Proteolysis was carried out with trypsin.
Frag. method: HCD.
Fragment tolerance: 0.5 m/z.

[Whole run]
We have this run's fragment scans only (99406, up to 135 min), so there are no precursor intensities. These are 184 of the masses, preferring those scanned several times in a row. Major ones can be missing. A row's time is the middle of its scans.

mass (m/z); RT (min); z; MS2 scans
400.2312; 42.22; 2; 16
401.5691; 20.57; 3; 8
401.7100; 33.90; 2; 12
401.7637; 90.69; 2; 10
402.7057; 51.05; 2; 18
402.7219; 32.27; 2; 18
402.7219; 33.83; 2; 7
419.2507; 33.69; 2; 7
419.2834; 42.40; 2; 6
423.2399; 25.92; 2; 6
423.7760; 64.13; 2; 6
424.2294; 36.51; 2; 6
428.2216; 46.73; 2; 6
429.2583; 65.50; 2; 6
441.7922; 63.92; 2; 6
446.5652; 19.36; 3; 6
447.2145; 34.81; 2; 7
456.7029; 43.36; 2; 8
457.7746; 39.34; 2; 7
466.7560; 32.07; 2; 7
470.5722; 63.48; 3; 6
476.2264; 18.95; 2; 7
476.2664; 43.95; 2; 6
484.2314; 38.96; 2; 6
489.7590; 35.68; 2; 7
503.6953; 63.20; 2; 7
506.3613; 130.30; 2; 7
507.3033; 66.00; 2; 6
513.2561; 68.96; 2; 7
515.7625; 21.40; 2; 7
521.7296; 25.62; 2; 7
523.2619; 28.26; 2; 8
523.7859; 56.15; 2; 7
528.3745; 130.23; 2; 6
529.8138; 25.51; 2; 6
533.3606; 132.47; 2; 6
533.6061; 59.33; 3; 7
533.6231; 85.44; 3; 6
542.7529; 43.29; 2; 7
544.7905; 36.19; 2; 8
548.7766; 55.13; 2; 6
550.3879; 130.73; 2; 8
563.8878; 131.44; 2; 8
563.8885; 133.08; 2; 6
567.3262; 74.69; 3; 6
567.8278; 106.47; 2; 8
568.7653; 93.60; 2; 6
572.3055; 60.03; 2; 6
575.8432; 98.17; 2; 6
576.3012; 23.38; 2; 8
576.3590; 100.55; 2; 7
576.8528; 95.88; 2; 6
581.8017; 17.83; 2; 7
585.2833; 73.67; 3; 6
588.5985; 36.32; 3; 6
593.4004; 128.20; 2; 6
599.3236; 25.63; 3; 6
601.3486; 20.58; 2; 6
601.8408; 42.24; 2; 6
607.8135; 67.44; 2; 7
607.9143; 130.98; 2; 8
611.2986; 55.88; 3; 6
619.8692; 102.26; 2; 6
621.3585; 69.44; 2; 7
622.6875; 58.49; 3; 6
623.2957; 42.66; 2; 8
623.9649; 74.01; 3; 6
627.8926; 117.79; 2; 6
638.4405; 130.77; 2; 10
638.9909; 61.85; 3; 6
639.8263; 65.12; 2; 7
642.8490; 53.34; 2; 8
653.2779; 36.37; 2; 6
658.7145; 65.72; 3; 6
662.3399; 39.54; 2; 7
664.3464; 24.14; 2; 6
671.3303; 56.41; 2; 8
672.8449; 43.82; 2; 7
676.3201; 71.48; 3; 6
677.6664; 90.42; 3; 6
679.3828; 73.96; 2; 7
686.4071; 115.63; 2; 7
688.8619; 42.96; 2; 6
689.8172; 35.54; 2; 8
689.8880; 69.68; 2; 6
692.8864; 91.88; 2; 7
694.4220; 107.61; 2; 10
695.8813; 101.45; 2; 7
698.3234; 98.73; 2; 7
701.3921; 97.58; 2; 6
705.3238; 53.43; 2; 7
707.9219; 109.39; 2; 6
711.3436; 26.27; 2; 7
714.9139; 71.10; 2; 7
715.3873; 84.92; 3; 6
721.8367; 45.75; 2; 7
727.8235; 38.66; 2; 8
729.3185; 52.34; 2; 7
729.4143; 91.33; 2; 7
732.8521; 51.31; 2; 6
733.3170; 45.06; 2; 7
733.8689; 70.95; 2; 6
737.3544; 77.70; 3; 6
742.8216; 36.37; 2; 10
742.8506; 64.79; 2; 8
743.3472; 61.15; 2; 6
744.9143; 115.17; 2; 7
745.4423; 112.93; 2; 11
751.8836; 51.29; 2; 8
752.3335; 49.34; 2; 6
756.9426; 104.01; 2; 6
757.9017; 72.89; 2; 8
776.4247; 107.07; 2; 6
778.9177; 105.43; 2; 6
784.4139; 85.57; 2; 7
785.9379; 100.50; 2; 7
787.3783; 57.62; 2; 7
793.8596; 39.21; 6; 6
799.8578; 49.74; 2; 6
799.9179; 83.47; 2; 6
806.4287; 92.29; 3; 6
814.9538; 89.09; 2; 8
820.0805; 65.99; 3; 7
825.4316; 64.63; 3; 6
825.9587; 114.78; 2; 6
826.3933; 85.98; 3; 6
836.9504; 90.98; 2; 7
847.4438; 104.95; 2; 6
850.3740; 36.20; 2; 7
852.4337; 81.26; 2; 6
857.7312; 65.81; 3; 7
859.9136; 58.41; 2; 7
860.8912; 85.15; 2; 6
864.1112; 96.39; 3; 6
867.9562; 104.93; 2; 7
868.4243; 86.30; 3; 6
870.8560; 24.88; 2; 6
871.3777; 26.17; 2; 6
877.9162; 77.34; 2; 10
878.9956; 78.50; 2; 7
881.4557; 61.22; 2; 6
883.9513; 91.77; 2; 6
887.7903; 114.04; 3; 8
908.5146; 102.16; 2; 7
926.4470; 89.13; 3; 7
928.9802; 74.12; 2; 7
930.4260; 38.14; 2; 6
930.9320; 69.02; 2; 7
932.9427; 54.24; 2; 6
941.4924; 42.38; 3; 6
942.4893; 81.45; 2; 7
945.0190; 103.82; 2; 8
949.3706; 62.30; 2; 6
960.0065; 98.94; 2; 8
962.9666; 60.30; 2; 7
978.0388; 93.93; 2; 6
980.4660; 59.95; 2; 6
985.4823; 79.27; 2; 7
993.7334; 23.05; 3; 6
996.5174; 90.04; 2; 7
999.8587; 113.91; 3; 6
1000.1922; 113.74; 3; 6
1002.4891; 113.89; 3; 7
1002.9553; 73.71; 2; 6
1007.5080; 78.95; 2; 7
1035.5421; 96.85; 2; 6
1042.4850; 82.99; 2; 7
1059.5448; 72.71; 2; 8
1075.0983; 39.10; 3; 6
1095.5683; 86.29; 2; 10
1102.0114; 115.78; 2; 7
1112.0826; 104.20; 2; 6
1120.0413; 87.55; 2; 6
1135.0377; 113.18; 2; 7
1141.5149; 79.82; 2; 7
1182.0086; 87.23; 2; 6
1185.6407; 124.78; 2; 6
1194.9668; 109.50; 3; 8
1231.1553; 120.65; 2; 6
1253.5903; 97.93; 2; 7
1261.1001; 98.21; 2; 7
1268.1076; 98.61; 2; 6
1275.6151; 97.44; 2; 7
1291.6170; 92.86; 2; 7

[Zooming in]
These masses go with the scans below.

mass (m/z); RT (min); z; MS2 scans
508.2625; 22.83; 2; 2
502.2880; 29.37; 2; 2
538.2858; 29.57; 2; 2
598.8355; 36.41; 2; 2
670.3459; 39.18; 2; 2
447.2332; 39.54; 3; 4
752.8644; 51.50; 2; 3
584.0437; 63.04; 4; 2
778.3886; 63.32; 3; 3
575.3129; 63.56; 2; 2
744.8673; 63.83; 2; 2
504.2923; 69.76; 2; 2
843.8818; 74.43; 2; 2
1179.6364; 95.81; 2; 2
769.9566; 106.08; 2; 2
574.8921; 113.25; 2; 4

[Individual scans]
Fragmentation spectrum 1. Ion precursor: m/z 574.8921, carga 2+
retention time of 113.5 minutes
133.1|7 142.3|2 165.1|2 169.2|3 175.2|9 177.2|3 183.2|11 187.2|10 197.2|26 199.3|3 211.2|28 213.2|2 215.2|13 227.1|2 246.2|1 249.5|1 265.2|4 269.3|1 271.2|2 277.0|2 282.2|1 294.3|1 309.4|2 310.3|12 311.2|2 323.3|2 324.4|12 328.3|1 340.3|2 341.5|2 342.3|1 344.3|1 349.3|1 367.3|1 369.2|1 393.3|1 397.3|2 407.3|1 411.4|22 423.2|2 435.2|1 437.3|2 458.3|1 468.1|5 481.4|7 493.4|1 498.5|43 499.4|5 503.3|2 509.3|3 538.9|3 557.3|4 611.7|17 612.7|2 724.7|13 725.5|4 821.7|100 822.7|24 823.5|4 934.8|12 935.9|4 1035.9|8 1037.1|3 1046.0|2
Ion assignments:
| m/z | ion |
|---|---|
| 175.2 | y1 |
| 187.2 | a2 |
| 197.2 | b2-H2O |
| 215.2 | b2 |
| 310.3 | b3-H2O |
| 411.4 | y7 2+ |
| 468.1 | y8 2+ |
| 481.4 | y4-NH3 |
| 498.5 | y4 |
| 499.4 | y4 13C |
| 611.7 | y5 |
| 612.7 | y5 13C |
| 724.7 | y6 |
| 725.5 | y6 13C |
| 821.7 | y7 |
| 822.7 | y7 13C |
| 934.8 | y8 |
| 935.9 | y8 13C |
| 1035.9 | y9 |
| 1037.1 | y9 13C |
Matches:
1. ITLPLIPLLR (99%)

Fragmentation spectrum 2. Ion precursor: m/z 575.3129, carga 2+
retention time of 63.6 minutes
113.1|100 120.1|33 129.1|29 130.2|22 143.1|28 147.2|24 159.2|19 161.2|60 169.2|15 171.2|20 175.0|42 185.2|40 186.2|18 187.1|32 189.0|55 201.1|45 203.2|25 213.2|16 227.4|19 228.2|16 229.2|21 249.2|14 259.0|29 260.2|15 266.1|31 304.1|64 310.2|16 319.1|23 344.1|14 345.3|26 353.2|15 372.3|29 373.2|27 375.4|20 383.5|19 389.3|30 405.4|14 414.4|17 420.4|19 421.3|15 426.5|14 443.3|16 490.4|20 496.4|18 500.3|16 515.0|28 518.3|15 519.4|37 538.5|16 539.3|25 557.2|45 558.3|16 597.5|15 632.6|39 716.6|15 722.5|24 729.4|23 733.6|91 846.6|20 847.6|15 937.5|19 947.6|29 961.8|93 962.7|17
Ion assignments:
| m/z | ion |
|---|---|
| 129.1 | y1-H2O |
| 147.2 | y1 |
| 161.2 | a2 |
| 171.2 | b2-H2O |
| 189.0 | b2 |
| 304.1 | b3 |
| 319.1 | y3 |
| 389.3 | a4 |
| 420.4 | y4 |
| 500.3 | b5-H2O |
| 518.3 | b5 |
| 519.4 | y5 |
| 632.6 | y6 |
| 733.6 | y7 |
| 846.6 | y8 |
| 961.8 | y9 |
| 962.7 | y9 13C |
Matches:
1. GMDITIVTTAK (99%)

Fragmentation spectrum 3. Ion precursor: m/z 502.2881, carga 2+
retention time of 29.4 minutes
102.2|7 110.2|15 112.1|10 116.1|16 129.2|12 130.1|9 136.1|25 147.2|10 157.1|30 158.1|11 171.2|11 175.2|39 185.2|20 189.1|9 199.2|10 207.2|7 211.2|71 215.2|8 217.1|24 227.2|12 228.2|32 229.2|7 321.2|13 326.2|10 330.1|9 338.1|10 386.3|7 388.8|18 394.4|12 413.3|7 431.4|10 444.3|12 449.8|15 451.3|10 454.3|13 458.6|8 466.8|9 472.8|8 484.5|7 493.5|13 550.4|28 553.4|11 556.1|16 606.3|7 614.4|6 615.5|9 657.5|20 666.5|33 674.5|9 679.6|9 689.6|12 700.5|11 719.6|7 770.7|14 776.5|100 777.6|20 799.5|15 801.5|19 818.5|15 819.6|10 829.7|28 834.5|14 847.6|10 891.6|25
Ion assignments:
| m/z | ion |
|---|---|
| 136.1 | imm. Y |
| 175.2 | y1 |
| 211.2 | b2-NH3 |
| 228.2 | b2 |
| 321.2 | y2-NH3 |
| 338.1 | y2 |
| 388.8 | y6 2+ |
| 451.3 | y3 |
| 454.3 | b4 |
| 493.5 | p-H2O 2+ |
| 550.4 | y4 |
| 553.4 | b5 |
| 666.5 | b6 |
| 679.6 | y5 |
| 776.5 | y6 |
| 777.6 | y6 13C |
| 829.7 | b7 |
Matches:
1. ARPEVLYR (99%)

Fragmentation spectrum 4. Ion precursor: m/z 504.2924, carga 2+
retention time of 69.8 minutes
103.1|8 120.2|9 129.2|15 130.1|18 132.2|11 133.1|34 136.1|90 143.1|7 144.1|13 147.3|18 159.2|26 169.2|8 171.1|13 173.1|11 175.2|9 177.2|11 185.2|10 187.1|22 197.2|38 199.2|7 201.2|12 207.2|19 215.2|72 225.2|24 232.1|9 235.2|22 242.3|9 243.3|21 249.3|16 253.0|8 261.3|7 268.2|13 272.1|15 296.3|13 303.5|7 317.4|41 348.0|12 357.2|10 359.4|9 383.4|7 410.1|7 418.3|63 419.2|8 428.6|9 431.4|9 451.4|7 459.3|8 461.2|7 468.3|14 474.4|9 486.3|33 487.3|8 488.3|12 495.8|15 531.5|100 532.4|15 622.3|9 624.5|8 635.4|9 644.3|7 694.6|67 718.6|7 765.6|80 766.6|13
Ion assignments:
| m/z | ion |
|---|---|
| 129.2 | y1-H2O |
| 136.1 | imm. Y |
| 147.3 | y1 |
| 215.2 | a2 |
| 225.2 | b2-H2O |
| 242.3 | y2-H2O |
| 243.3 | b2 |
| 296.3 | b3-H2O |
| 317.4 | y3 |
| 348.0 | y6 2+ |
| 383.4 | y7 2+ |
| 418.3 | y4 |
| 419.2 | y4 13C |
| 459.3 | b4-H2O |
| 531.5 | y5 |
| 532.4 | y5 13C |
| 694.6 | y6 |
| 765.6 | y7 |
| 766.6 | y7 13C |
Matches:
1. ELAYLTGLK (99%)

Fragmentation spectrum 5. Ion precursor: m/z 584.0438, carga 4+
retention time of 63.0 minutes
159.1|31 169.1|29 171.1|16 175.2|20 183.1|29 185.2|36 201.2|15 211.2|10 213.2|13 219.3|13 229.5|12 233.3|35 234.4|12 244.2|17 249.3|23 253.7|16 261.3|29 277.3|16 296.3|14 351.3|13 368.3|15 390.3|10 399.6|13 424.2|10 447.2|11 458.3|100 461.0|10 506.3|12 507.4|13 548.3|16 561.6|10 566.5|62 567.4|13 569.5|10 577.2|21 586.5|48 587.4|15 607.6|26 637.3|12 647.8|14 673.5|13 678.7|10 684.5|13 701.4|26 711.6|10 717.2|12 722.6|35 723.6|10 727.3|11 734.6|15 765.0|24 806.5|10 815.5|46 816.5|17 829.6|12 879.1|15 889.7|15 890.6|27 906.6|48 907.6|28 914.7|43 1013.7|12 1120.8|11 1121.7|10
Ion assignments:
| m/z | ion |
|---|---|
| 159.1 | imm. W |
| 169.1 | b2 |
| 175.2 | y1 |
| 351.3 | y6 2+ |
| 458.3 | y4 |
| 507.4 | y9 2+ |
| 586.5 | y5 |
| 587.4 | y5 13C |
| 607.6 | y11 2+ |
| 701.4 | y6 |
| 722.6 | y19 3+ |
| 765.0 | y13 2+ |
| 815.5 | y7 |
| 816.5 | y7 13C |
| 829.6 | y14 2+ |
| 879.1 | y15 2+ |
| 914.7 | y8 |
| 1013.7 | y9 |
Matches:
1. APLGTHVEWEAEVVNDKPGER (99%)

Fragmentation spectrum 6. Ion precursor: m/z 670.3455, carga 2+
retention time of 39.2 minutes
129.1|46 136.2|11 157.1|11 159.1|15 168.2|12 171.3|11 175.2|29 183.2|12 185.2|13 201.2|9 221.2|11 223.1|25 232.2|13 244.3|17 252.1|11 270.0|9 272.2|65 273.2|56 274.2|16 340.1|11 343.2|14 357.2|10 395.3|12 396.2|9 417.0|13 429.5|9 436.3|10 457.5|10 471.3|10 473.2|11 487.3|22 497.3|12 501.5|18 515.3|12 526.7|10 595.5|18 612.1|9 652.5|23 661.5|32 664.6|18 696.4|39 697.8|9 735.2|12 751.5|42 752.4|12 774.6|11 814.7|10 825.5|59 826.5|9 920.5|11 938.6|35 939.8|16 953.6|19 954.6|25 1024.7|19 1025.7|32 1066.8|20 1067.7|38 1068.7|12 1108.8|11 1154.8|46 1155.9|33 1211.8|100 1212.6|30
Ion assignments:
| m/z | ion |
|---|---|
| 136.2 | imm. Y |
| 157.1 | y1-H2O |
| 168.2 | b2-H2O |
| 175.2 | y1 |
| 232.2 | y2 |
| 395.3 | y3 |
| 417.0 | b8 2+ |
| 487.3 | a5 |
| 497.3 | b5-H2O |
| 515.3 | b5 |
| 595.5 | y5 |
| 661.5 | p-H2O 2+ |
| 696.4 | y6 |
| 825.5 | y7 |
| 826.5 | y7 13C |
| 920.5 | y8-H2O |
| 938.6 | y8 |
| 939.8 | y8 13C |
| 1067.7 | y9 |
| 1068.7 | y9 13C |
| 1108.8 | b10 |
| 1154.8 | y10 |
| 1155.9 | y10 13C |
| 1211.8 | y11 |
| 1212.6 | y11 13C |
Matches:
1. KGSEIETSIYGR (99%)

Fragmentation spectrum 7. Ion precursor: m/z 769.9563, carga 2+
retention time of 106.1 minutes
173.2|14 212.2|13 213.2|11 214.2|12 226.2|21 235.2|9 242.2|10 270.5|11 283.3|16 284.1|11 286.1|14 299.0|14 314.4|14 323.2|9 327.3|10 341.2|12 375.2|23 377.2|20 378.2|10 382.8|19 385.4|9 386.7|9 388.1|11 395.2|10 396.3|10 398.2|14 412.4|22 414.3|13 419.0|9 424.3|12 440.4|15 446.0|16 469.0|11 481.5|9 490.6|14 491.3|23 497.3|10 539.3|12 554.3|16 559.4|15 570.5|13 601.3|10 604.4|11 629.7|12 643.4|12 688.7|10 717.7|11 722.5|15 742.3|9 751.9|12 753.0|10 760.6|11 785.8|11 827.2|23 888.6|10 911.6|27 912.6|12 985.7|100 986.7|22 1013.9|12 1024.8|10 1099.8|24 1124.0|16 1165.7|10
Ion assignments:
| m/z | ion |
|---|---|
| 242.2 | a3 |
| 270.5 | b3 |
| 327.3 | b4 |
| 396.3 | y7 2+ |
| 412.4 | a5 |
| 440.4 | b5 |
| 554.3 | b6 |
| 888.6 | y8 |
| 985.7 | y9 |
| 986.7 | y9 13C |
| 1099.8 | y10 |
Matches:
1. GVLGLNPPVFLVSAR (90%)

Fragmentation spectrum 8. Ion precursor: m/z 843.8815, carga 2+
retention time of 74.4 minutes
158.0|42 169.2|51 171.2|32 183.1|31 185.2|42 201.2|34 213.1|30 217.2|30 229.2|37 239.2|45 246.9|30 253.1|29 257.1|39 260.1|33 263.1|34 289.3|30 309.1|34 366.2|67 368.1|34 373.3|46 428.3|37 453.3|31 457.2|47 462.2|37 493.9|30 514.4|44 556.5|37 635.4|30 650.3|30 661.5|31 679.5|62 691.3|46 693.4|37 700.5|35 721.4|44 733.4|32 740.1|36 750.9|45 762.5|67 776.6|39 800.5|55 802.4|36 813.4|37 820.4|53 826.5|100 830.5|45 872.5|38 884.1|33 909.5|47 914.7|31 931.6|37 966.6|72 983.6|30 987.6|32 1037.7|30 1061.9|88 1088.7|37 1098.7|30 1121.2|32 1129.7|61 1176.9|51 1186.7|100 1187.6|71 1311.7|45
Ion assignments:
| m/z | ion |
|---|---|
| 217.2 | a2 |
| 373.3 | b3 |
| 691.3 | y6 |
| 721.4 | b6 |
| 762.5 | y7 |
| 909.5 | y8 |
| 966.6 | y9 |
| 1129.7 | y10 |
| 1186.7 | y11 |
| 1187.6 | y11 13C |
Matches:
1. LMQQGYGFAGEGDWK (98%)

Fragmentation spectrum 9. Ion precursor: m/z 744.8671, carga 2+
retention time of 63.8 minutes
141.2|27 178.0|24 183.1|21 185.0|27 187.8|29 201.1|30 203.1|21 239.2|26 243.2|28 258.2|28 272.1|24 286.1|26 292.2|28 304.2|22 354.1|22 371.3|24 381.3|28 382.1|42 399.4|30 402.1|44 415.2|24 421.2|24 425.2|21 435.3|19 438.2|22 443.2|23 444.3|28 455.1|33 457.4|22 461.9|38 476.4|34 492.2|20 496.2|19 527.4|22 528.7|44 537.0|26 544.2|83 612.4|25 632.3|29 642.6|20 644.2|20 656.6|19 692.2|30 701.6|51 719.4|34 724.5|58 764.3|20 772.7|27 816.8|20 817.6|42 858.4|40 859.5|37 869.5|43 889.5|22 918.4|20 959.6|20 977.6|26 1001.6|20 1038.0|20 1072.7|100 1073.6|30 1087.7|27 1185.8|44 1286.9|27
Ion assignments:
| m/z | ion |
|---|---|
| 185.0 | b2-H2O |
| 203.1 | b2 |
| 286.1 | b3-H2O |
| 304.2 | b3 |
| 399.4 | b4-H2O |
| 496.2 | b5-H2O |
| 527.4 | y4-H2O |
| 537.0 | y9 2+ |
| 632.3 | y5 |
| 644.2 | y11 2+ |
| 719.4 | y6 |
| 1072.7 | y9 |
| 1073.6 | y9 13C |
| 1185.8 | y10 |
| 1286.9 | y11 |
Matches:
1. AMTLPQQSSSPWR (98%)

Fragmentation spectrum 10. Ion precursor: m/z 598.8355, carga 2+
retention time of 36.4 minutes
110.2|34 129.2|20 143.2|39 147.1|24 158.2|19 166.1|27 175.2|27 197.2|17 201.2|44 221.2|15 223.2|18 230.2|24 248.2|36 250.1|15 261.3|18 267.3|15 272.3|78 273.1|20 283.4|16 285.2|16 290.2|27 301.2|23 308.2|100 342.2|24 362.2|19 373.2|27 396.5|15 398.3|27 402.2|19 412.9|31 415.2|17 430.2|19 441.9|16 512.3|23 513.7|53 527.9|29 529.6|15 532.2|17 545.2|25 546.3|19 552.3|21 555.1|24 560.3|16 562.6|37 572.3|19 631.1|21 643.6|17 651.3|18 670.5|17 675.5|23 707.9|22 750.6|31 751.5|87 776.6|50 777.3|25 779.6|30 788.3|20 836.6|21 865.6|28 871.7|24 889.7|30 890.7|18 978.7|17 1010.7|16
Ion assignments:
| m/z | ion |
|---|---|
| 110.2 | imm. H |
| 129.2 | y1-H2O |
| 143.2 | a2 |
| 147.1 | y1 |
| 230.2 | y2-H2O |
| 248.2 | y2 |
| 290.2 | b3-H2O |
| 308.2 | b3 |
| 513.7 | y9 2+ |
| 651.3 | b6 |
| 675.5 | y6 |
| 776.6 | y7 |
| 779.6 | b7 |
| 836.6 | b8 |
| 889.7 | y8 |
| 890.7 | y8 13C |
Matches:
1. AVHLTEQGITK (99%)

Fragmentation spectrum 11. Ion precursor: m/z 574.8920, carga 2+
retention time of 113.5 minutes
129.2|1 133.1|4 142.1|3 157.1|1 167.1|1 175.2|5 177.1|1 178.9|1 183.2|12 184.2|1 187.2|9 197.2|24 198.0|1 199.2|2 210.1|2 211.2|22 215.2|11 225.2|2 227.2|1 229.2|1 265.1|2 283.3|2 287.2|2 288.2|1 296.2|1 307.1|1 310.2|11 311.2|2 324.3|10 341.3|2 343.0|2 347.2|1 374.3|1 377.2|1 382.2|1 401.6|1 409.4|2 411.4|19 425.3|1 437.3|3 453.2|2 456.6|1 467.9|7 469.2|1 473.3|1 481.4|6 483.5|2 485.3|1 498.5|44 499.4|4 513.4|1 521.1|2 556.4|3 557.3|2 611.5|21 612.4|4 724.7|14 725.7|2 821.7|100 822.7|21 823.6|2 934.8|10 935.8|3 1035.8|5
The same precursor as scan 1 and at about the same time. The peaks in common include scan 1's y4, y5, y6, y7, y7 2+, y8, y8 2+ and y9.
Ion assignments:
| m/z | ion |
|---|---|
| 175.2 | y1 |
| 187.2 | a2 |
| 197.2 | b2-H2O |
| 215.2 | b2 |
| 310.2 | b3-H2O |
| 411.4 | y7 2+ |
| 467.9 | y8 2+ |
| 481.4 | y4-NH3 |
| 498.5 | y4 |
| 499.4 | y4 13C |
| 611.5 | y5 |
| 612.4 | y5 13C |
| 724.7 | y6 |
| 725.7 | y6 13C |
| 821.7 | y7 |
| 822.7 | y7 13C |
| 934.8 | y8 |
| 935.8 | y8 13C |
| 1035.8 | y9 |
Matches:
1. ITLPLIPLLR (99%)

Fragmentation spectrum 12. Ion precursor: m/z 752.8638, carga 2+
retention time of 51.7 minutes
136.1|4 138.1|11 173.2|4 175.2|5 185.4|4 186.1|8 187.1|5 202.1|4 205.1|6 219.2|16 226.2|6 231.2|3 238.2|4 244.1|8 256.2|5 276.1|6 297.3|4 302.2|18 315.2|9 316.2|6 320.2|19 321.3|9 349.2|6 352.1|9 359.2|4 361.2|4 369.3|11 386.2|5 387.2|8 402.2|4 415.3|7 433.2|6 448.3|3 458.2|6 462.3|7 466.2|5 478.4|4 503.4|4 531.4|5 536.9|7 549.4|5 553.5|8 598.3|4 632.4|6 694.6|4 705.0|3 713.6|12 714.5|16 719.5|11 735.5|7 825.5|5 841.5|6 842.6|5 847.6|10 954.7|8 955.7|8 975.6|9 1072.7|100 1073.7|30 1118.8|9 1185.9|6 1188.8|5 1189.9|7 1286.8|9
Relative to scan 9, this peptide measures about 15.99 Da heavier. Shared peaks include scan 9's y5, y6, y9, y9 2+, y10 and y11. Shifted by that mass: that scan's b2 to 219.2, b3 to 320.2.
Ion assignments:
| m/z | ion |
|---|---|
| 175.2 | y1 |
| 219.2 | b2 |
| 302.2 | b3-H2O |
| 320.2 | b3 |
| 361.2 | y2 |
| 415.3 | b4-H2O |
| 433.2 | b4 |
| 536.9 | y9 2+ |
| 632.4 | y5 |
| 719.5 | y6 |
| 847.6 | y7 |
| 975.6 | y8 |
| 1072.7 | y9 |
| 1073.7 | y9 13C |
| 1185.9 | y10 |
| 1286.8 | y11 |
Matches:
1. AM(+15.99)TLPQQSSSPWR (99%)

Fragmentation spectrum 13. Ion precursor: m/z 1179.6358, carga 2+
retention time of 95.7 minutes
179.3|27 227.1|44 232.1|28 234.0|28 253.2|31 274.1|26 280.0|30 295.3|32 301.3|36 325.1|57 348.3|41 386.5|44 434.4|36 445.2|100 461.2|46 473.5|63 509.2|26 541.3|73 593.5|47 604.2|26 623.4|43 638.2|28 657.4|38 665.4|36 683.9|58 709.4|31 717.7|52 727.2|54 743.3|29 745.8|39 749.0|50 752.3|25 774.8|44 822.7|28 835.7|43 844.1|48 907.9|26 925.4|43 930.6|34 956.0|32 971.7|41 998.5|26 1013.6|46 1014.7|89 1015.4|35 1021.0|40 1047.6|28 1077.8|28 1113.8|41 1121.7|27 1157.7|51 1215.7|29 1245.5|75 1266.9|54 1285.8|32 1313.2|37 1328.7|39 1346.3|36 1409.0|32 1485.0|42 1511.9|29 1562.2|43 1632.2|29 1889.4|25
Ion assignments:
| m/z | ion |
|---|---|
| 232.1 | y2 |
| 509.2 | b6-H2O |
| 709.4 | b8-H2O |
| 727.2 | b8 |
| 743.3 | y15 2+ |
| 1014.7 | y10 |
| 1113.8 | y11 |
| 1245.5 | b13 |
| 1328.7 | y13 |
| 1485.0 | y15 |
Matches:
1. APVTTGSLFVGTNVPGSTVIIN(+0.98)GR (55%)

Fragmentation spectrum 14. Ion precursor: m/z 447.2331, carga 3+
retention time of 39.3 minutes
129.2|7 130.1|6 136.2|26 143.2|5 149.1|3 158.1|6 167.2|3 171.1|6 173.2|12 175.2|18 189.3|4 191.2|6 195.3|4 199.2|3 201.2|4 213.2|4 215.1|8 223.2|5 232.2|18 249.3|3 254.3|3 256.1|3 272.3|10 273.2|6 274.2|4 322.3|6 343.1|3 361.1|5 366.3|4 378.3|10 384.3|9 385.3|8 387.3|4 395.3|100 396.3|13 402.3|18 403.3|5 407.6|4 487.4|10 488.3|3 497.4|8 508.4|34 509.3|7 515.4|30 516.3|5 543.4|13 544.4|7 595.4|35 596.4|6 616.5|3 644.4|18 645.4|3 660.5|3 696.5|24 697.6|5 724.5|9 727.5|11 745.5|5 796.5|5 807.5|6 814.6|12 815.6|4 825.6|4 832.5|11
Same neutral mass as scan 6, at another charge and at about the same time. Recurring here: that scan's b5, y1, y2, y3, y5, y6 and y7.
Ion assignments:
| m/z | ion |
|---|---|
| 136.2 | imm. Y |
| 175.2 | y1 |
| 215.1 | y2-NH3 |
| 232.2 | y2 |
| 378.3 | y3-NH3 |
| 384.3 | b4-H2O |
| 395.3 | y3 |
| 396.3 | y3 13C |
| 402.3 | b4 |
| 403.3 | b4 13C |
| 487.4 | a5 |
| 497.4 | b5-H2O |
| 508.4 | y4 |
| 509.3 | y4 13C |
| 515.4 | b5 |
| 516.3 | b5 13C |
| 595.4 | y5 |
| 596.4 | y5 13C |
| 644.4 | b6 |
| 645.4 | b6 13C |
| 696.5 | y6 |
| 697.6 | y6 13C |
| 745.5 | b7 |
| 807.5 | y7-H2O |
| 825.6 | y7 |
| 832.5 | b8 |
Matches:
1. KGSEIETSIYGR (99%)

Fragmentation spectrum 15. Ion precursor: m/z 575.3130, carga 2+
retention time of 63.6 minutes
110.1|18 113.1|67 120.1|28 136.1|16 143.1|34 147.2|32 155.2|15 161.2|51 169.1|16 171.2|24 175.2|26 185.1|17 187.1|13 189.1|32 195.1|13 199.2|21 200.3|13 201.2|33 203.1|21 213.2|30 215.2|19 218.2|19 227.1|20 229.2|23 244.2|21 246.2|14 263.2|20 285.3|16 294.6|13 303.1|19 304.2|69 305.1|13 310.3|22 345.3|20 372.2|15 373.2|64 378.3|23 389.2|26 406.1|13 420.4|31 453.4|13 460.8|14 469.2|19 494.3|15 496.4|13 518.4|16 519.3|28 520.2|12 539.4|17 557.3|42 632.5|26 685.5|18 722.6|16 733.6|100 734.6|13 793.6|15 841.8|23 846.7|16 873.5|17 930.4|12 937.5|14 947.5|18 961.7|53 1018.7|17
Same precursor as scan 2 and at about the same time. The peaks in common include scan 2's b5, y1, y4, y5, y6, y7, y8 and y9.
Ion assignments:
| m/z | ion |
|---|---|
| 147.2 | y1 |
| 161.2 | a2 |
| 171.2 | b2-H2O |
| 189.1 | b2 |
| 201.2 | y2-NH3 |
| 218.2 | y2 |
| 304.2 | b3 |
| 389.2 | a4 |
| 420.4 | y4 |
| 518.4 | b5 |
| 519.3 | y5 |
| 520.2 | y5 13C |
| 632.5 | y6 |
| 733.6 | y7 |
| 734.6 | y7 13C |
| 846.7 | y8 |
| 961.7 | y9 |
Matches:
1. GMDITIVTTAK (99%)

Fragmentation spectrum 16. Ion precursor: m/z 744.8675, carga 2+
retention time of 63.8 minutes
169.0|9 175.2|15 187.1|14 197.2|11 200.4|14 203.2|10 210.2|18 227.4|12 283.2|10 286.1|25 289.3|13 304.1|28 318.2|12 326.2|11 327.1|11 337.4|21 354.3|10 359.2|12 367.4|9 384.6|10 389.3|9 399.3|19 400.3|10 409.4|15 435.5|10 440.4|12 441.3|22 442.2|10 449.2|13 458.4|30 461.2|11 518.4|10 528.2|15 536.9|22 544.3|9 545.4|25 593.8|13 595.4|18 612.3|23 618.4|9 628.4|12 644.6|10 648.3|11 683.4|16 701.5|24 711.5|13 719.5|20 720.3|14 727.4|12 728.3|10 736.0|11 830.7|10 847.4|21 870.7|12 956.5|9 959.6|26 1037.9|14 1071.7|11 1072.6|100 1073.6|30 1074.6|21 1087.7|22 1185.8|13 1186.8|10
Same precursor as scan 9 and at about the same time. Recurring here: scan 9's b2, b3, y6, y9, y9 2+ and y10.
Ion assignments:
| m/z | ion |
|---|---|
| 175.2 | y1 or a2 |
| 203.2 | b2 |
| 304.1 | b3 |
| 389.3 | a4 |
| 399.3 | b4-H2O |
| 440.4 | y3-H2O |
| 441.3 | y3-NH3 |
| 458.4 | y3 |
| 536.9 | y9 2+ |
| 545.4 | y4 |
| 719.5 | y6 |
| 736.0 | p-H2O 2+ |
| 847.4 | y7 |
| 1072.6 | y9 |
| 1073.6 | y9 13C |
| 1185.8 | y10 |
| 1186.8 | y10 13C |
Matches:
1. AMTLPQQSSSPWR (99%)

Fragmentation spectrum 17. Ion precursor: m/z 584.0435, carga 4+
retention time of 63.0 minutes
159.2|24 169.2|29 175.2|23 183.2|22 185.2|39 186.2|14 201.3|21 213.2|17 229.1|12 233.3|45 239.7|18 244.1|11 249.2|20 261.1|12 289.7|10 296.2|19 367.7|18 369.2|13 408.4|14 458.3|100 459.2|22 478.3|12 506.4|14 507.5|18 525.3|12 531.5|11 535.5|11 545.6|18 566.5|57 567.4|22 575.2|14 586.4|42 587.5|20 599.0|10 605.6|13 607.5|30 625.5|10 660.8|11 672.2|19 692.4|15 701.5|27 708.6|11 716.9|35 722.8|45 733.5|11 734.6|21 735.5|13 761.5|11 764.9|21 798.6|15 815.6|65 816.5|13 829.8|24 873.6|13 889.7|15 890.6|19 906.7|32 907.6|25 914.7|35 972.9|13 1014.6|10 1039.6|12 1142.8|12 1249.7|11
Same precursor as scan 5 and at about the same time. Recurring here: that scan's y5, y6, y7, y8, y9 2+, y11 2+, y13 2+ and y19 3+.
Ion assignments:
| m/z | ion |
|---|---|
| 159.2 | imm. W |
| 169.2 | b2 |
| 175.2 | y1 |
| 408.4 | y7 2+ |
| 458.3 | y4 |
| 459.2 | y4 13C |
| 507.5 | y9 2+ |
| 586.4 | y5 |
| 587.5 | y5 13C |
| 607.5 | y11 2+ |
| 672.2 | y12 2+ |
| 701.5 | y6 |
| 722.8 | y19 3+ |
| 764.9 | y13 2+ |
| 815.6 | y7 |
| 816.5 | y7 13C |
| 914.7 | y8 |
| 1142.8 | y10 |
Matches:
1. APLGTHVEWEAEVVNDKPGER (99%)

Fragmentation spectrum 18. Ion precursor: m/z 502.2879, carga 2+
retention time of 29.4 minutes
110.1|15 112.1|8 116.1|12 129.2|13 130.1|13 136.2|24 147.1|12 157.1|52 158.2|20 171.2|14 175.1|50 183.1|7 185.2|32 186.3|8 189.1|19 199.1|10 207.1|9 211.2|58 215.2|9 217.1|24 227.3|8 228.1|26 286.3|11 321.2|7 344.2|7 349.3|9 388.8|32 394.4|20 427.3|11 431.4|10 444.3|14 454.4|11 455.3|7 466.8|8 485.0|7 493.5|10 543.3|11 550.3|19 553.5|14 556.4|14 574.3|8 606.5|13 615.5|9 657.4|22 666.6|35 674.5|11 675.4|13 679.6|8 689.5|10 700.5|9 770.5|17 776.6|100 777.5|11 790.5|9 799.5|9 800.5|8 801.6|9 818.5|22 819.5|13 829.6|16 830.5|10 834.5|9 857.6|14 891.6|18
Same precursor as scan 3 and at about the same time. The peaks in common include scan 3's b5, b6, b7, y1, y4, y5, y6 and y6 2+.
Ion assignments:
| m/z | ion |
|---|---|
| 136.2 | imm. Y |
| 157.1 | y1-H2O |
| 175.1 | y1 |
| 211.2 | b2-NH3 |
| 228.1 | b2 |
| 321.2 | y2-NH3 |
| 388.8 | y6 2+ |
| 454.4 | b4 |
| 493.5 | p-H2O 2+ |
| 550.3 | y4 |
| 553.5 | b5 |
| 666.6 | b6 |
| 679.6 | y5 |
| 776.6 | y6 |
| 777.5 | y6 13C |
| 829.6 | b7 |
| 830.5 | b7 13C |
Matches:
1. ARPEVLYR (99%)

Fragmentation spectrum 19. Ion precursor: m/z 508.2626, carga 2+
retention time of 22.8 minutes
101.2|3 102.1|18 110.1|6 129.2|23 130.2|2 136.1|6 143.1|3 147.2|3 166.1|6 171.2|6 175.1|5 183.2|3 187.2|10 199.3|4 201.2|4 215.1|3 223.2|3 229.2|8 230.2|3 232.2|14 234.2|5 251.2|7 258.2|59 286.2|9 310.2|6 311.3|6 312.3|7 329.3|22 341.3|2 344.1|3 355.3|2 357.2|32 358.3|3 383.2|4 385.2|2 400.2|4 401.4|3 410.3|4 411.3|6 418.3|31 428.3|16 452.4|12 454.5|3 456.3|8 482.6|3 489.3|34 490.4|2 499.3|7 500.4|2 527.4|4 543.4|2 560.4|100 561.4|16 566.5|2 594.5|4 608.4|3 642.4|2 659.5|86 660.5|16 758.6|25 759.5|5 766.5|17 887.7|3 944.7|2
Ion assignments:
| m/z | ion |
|---|---|
| 101.2 | a2 |
| 129.2 | b2 |
| 175.1 | y1 |
| 215.1 | y2-NH3 |
| 232.2 | y2 |
| 258.2 | b3 |
| 329.3 | a4 |
| 357.2 | b4 |
| 358.3 | b4 13C |
| 400.2 | y4-H2O |
| 418.3 | y4 |
| 428.3 | a5 |
| 456.3 | b5 |
| 489.3 | y5 |
| 490.4 | y5 13C |
| 527.4 | b6 |
| 560.4 | y6 |
| 561.4 | y6 13C |
| 642.4 | y7-NH3 |
| 659.5 | y7 |
| 660.5 | y7 13C |
| 758.6 | y8 |
| 759.5 | y8 13C |
| 766.5 | b9-H2O |
Matches:
1. AGEVVAAGEGR (99%)

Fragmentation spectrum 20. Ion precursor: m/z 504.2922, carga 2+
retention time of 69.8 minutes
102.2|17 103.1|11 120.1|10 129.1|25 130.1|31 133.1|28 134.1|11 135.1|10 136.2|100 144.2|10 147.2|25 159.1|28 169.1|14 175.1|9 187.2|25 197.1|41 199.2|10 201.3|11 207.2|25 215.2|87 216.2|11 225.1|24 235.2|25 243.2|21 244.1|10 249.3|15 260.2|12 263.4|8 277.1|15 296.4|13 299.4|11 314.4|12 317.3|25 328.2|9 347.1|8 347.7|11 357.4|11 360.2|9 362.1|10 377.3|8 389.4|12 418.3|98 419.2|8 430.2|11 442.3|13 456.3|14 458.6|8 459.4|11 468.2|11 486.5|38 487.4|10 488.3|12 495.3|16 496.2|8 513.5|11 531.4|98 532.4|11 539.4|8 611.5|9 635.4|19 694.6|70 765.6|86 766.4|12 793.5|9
Same precursor as scan 4 and at about the same time. Shared peaks include that scan's b2, y1, y3, y4, y5, y6 and y7.
Ion assignments:
| m/z | ion |
|---|---|
| 102.2 | a1 |
| 129.1 | y1-H2O |
| 136.2 | imm. Y |
| 147.2 | y1 |
| 215.2 | a2 |
| 225.1 | b2-H2O |
| 243.2 | b2 |
| 260.2 | y2 |
| 314.4 | b3 |
| 317.3 | y3 |
| 418.3 | y4 |
| 419.2 | y4 13C |
| 459.4 | b4-H2O |
| 495.3 | p-H2O 2+ |
| 513.5 | y5-H2O |
| 531.4 | y5 |
| 532.4 | y5 13C |
| 694.6 | y6 |
| 765.6 | y7 |
| 766.4 | y7 13C |
Matches:
1. ELAYLTGLK (99%)

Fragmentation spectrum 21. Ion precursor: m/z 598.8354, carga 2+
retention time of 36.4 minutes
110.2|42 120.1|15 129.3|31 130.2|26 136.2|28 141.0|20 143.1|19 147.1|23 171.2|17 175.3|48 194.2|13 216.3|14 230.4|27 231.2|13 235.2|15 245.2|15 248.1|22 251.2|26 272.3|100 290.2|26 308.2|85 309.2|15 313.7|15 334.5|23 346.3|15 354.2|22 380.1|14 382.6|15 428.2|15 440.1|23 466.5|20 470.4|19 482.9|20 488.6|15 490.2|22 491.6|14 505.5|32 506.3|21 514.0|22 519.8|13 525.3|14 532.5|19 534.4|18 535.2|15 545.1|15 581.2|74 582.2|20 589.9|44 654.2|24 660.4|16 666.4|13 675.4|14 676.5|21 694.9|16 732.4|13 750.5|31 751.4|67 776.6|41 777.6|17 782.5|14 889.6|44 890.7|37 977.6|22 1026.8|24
Same precursor as scan 10 and at about the same time. Recurring here: that scan's b3, y1, y6, y7, y8 and y9 2+.
Ion assignments:
| m/z | ion |
|---|---|
| 110.2 | imm. H |
| 129.3 | y1-H2O |
| 143.1 | a2 |
| 147.1 | y1 |
| 171.2 | b2 |
| 230.4 | y2-H2O |
| 290.2 | b3-H2O |
| 308.2 | b3 |
| 514.0 | y9 2+ |
| 589.9 | p-H2O 2+ |
| 675.4 | y6 |
| 776.6 | y7 |
| 777.6 | y7 13C |
| 889.6 | y8 |
| 1026.8 | y9 |
Matches:
1. AVHLTEQGITK (99%)

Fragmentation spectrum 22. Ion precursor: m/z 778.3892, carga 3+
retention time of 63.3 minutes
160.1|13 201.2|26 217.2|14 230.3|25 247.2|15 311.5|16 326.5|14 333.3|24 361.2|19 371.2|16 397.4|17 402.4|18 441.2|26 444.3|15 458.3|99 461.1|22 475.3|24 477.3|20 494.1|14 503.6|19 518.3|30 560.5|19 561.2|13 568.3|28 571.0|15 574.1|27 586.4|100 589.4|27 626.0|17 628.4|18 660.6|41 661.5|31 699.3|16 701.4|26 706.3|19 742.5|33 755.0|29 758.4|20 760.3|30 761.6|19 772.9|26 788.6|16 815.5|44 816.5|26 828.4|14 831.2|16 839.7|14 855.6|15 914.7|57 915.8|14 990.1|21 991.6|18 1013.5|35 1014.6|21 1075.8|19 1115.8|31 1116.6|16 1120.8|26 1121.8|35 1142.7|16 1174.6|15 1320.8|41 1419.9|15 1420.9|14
The same neutral mass as scan 5, in a different charge state and at about the same time. Shared peaks include scan 5's y4, y5, y6, y7, y8 and y9.
Ion assignments:
| m/z | ion |
|---|---|
| 361.2 | y3 |
| 441.2 | y4-NH3 |
| 458.3 | y4 |
| 561.2 | b10 2+ |
| 586.4 | y5 |
| 660.6 | b12 2+ |
| 701.4 | y6 |
| 755.0 | y20 3+ |
| 760.3 | b14 2+ |
| 772.9 | p-H2O 3+ |
| 815.5 | y7 |
| 816.5 | y7 13C |
| 914.7 | y8 |
| 915.8 | y8 13C |
| 991.6 | b9 |
| 1013.5 | y9 |
| 1014.6 | y9 13C |
| 1120.8 | b10 |
| 1142.7 | y10 |
| 1320.8 | b12 |
| 1419.9 | b13 |
| 1420.9 | b13 13C |
Matches:
1. APLGTHVEWEAEVVNDKPGER (98%)

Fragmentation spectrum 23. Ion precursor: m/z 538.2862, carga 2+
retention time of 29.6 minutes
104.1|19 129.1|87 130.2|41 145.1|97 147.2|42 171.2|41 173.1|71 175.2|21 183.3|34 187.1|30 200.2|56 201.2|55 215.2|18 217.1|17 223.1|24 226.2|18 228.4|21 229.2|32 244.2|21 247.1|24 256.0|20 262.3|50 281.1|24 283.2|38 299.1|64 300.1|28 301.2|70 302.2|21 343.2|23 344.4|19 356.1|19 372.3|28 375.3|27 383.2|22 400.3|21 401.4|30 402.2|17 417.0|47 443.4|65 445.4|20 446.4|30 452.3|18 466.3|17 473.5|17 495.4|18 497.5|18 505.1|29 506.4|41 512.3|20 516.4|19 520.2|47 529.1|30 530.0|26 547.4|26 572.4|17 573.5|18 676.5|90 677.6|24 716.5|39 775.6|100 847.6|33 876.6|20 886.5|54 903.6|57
Ion assignments:
| m/z | ion |
|---|---|
| 129.1 | y1-H2O |
| 145.1 | a2 |
| 147.2 | y1 |
| 173.1 | b2 |
| 244.2 | y2-H2O |
| 262.3 | y2 |
| 301.2 | b3 |
| 372.3 | a4 |
| 375.3 | y3 |
| 383.2 | b4-NH3 |
| 400.3 | b4 |
| 446.4 | y4 |
| 512.3 | b5-NH3 |
| 547.4 | y5 |
| 676.5 | y6 |
| 677.6 | y6 13C |
| 775.6 | y7 |
| 903.6 | y8 |
Matches:
1. TAQVETAIDK (99%)

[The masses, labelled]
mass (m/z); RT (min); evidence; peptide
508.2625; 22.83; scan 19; AGEVVAAGEGR
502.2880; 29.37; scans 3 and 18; ARPEVLYR
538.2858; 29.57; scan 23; TAQVETAIDK
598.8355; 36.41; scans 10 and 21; AVHLTEQGITK
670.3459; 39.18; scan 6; KGSEIETSIYGR
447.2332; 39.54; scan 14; KGSEIETSIYGR
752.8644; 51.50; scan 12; AM(+15.99)TLPQQSSSPWR
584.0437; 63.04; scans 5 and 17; APLGTHVEWEAEVVNDKPGER
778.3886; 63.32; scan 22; APLGTHVEWEAEVVNDKPGER
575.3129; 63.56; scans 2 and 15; GMDITIVTTAK
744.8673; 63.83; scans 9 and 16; AMTLPQQSSSPWR
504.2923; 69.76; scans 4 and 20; ELAYLTGLK
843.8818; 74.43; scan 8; LMQQGYGFAGEGDWK
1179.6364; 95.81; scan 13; APVTTGSLFVGTNVPGSTVIIN(+0.98)GR (uncertain)
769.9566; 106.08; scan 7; GVLGLNPPVFLVSAR
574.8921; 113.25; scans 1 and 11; ITLPLIPLLR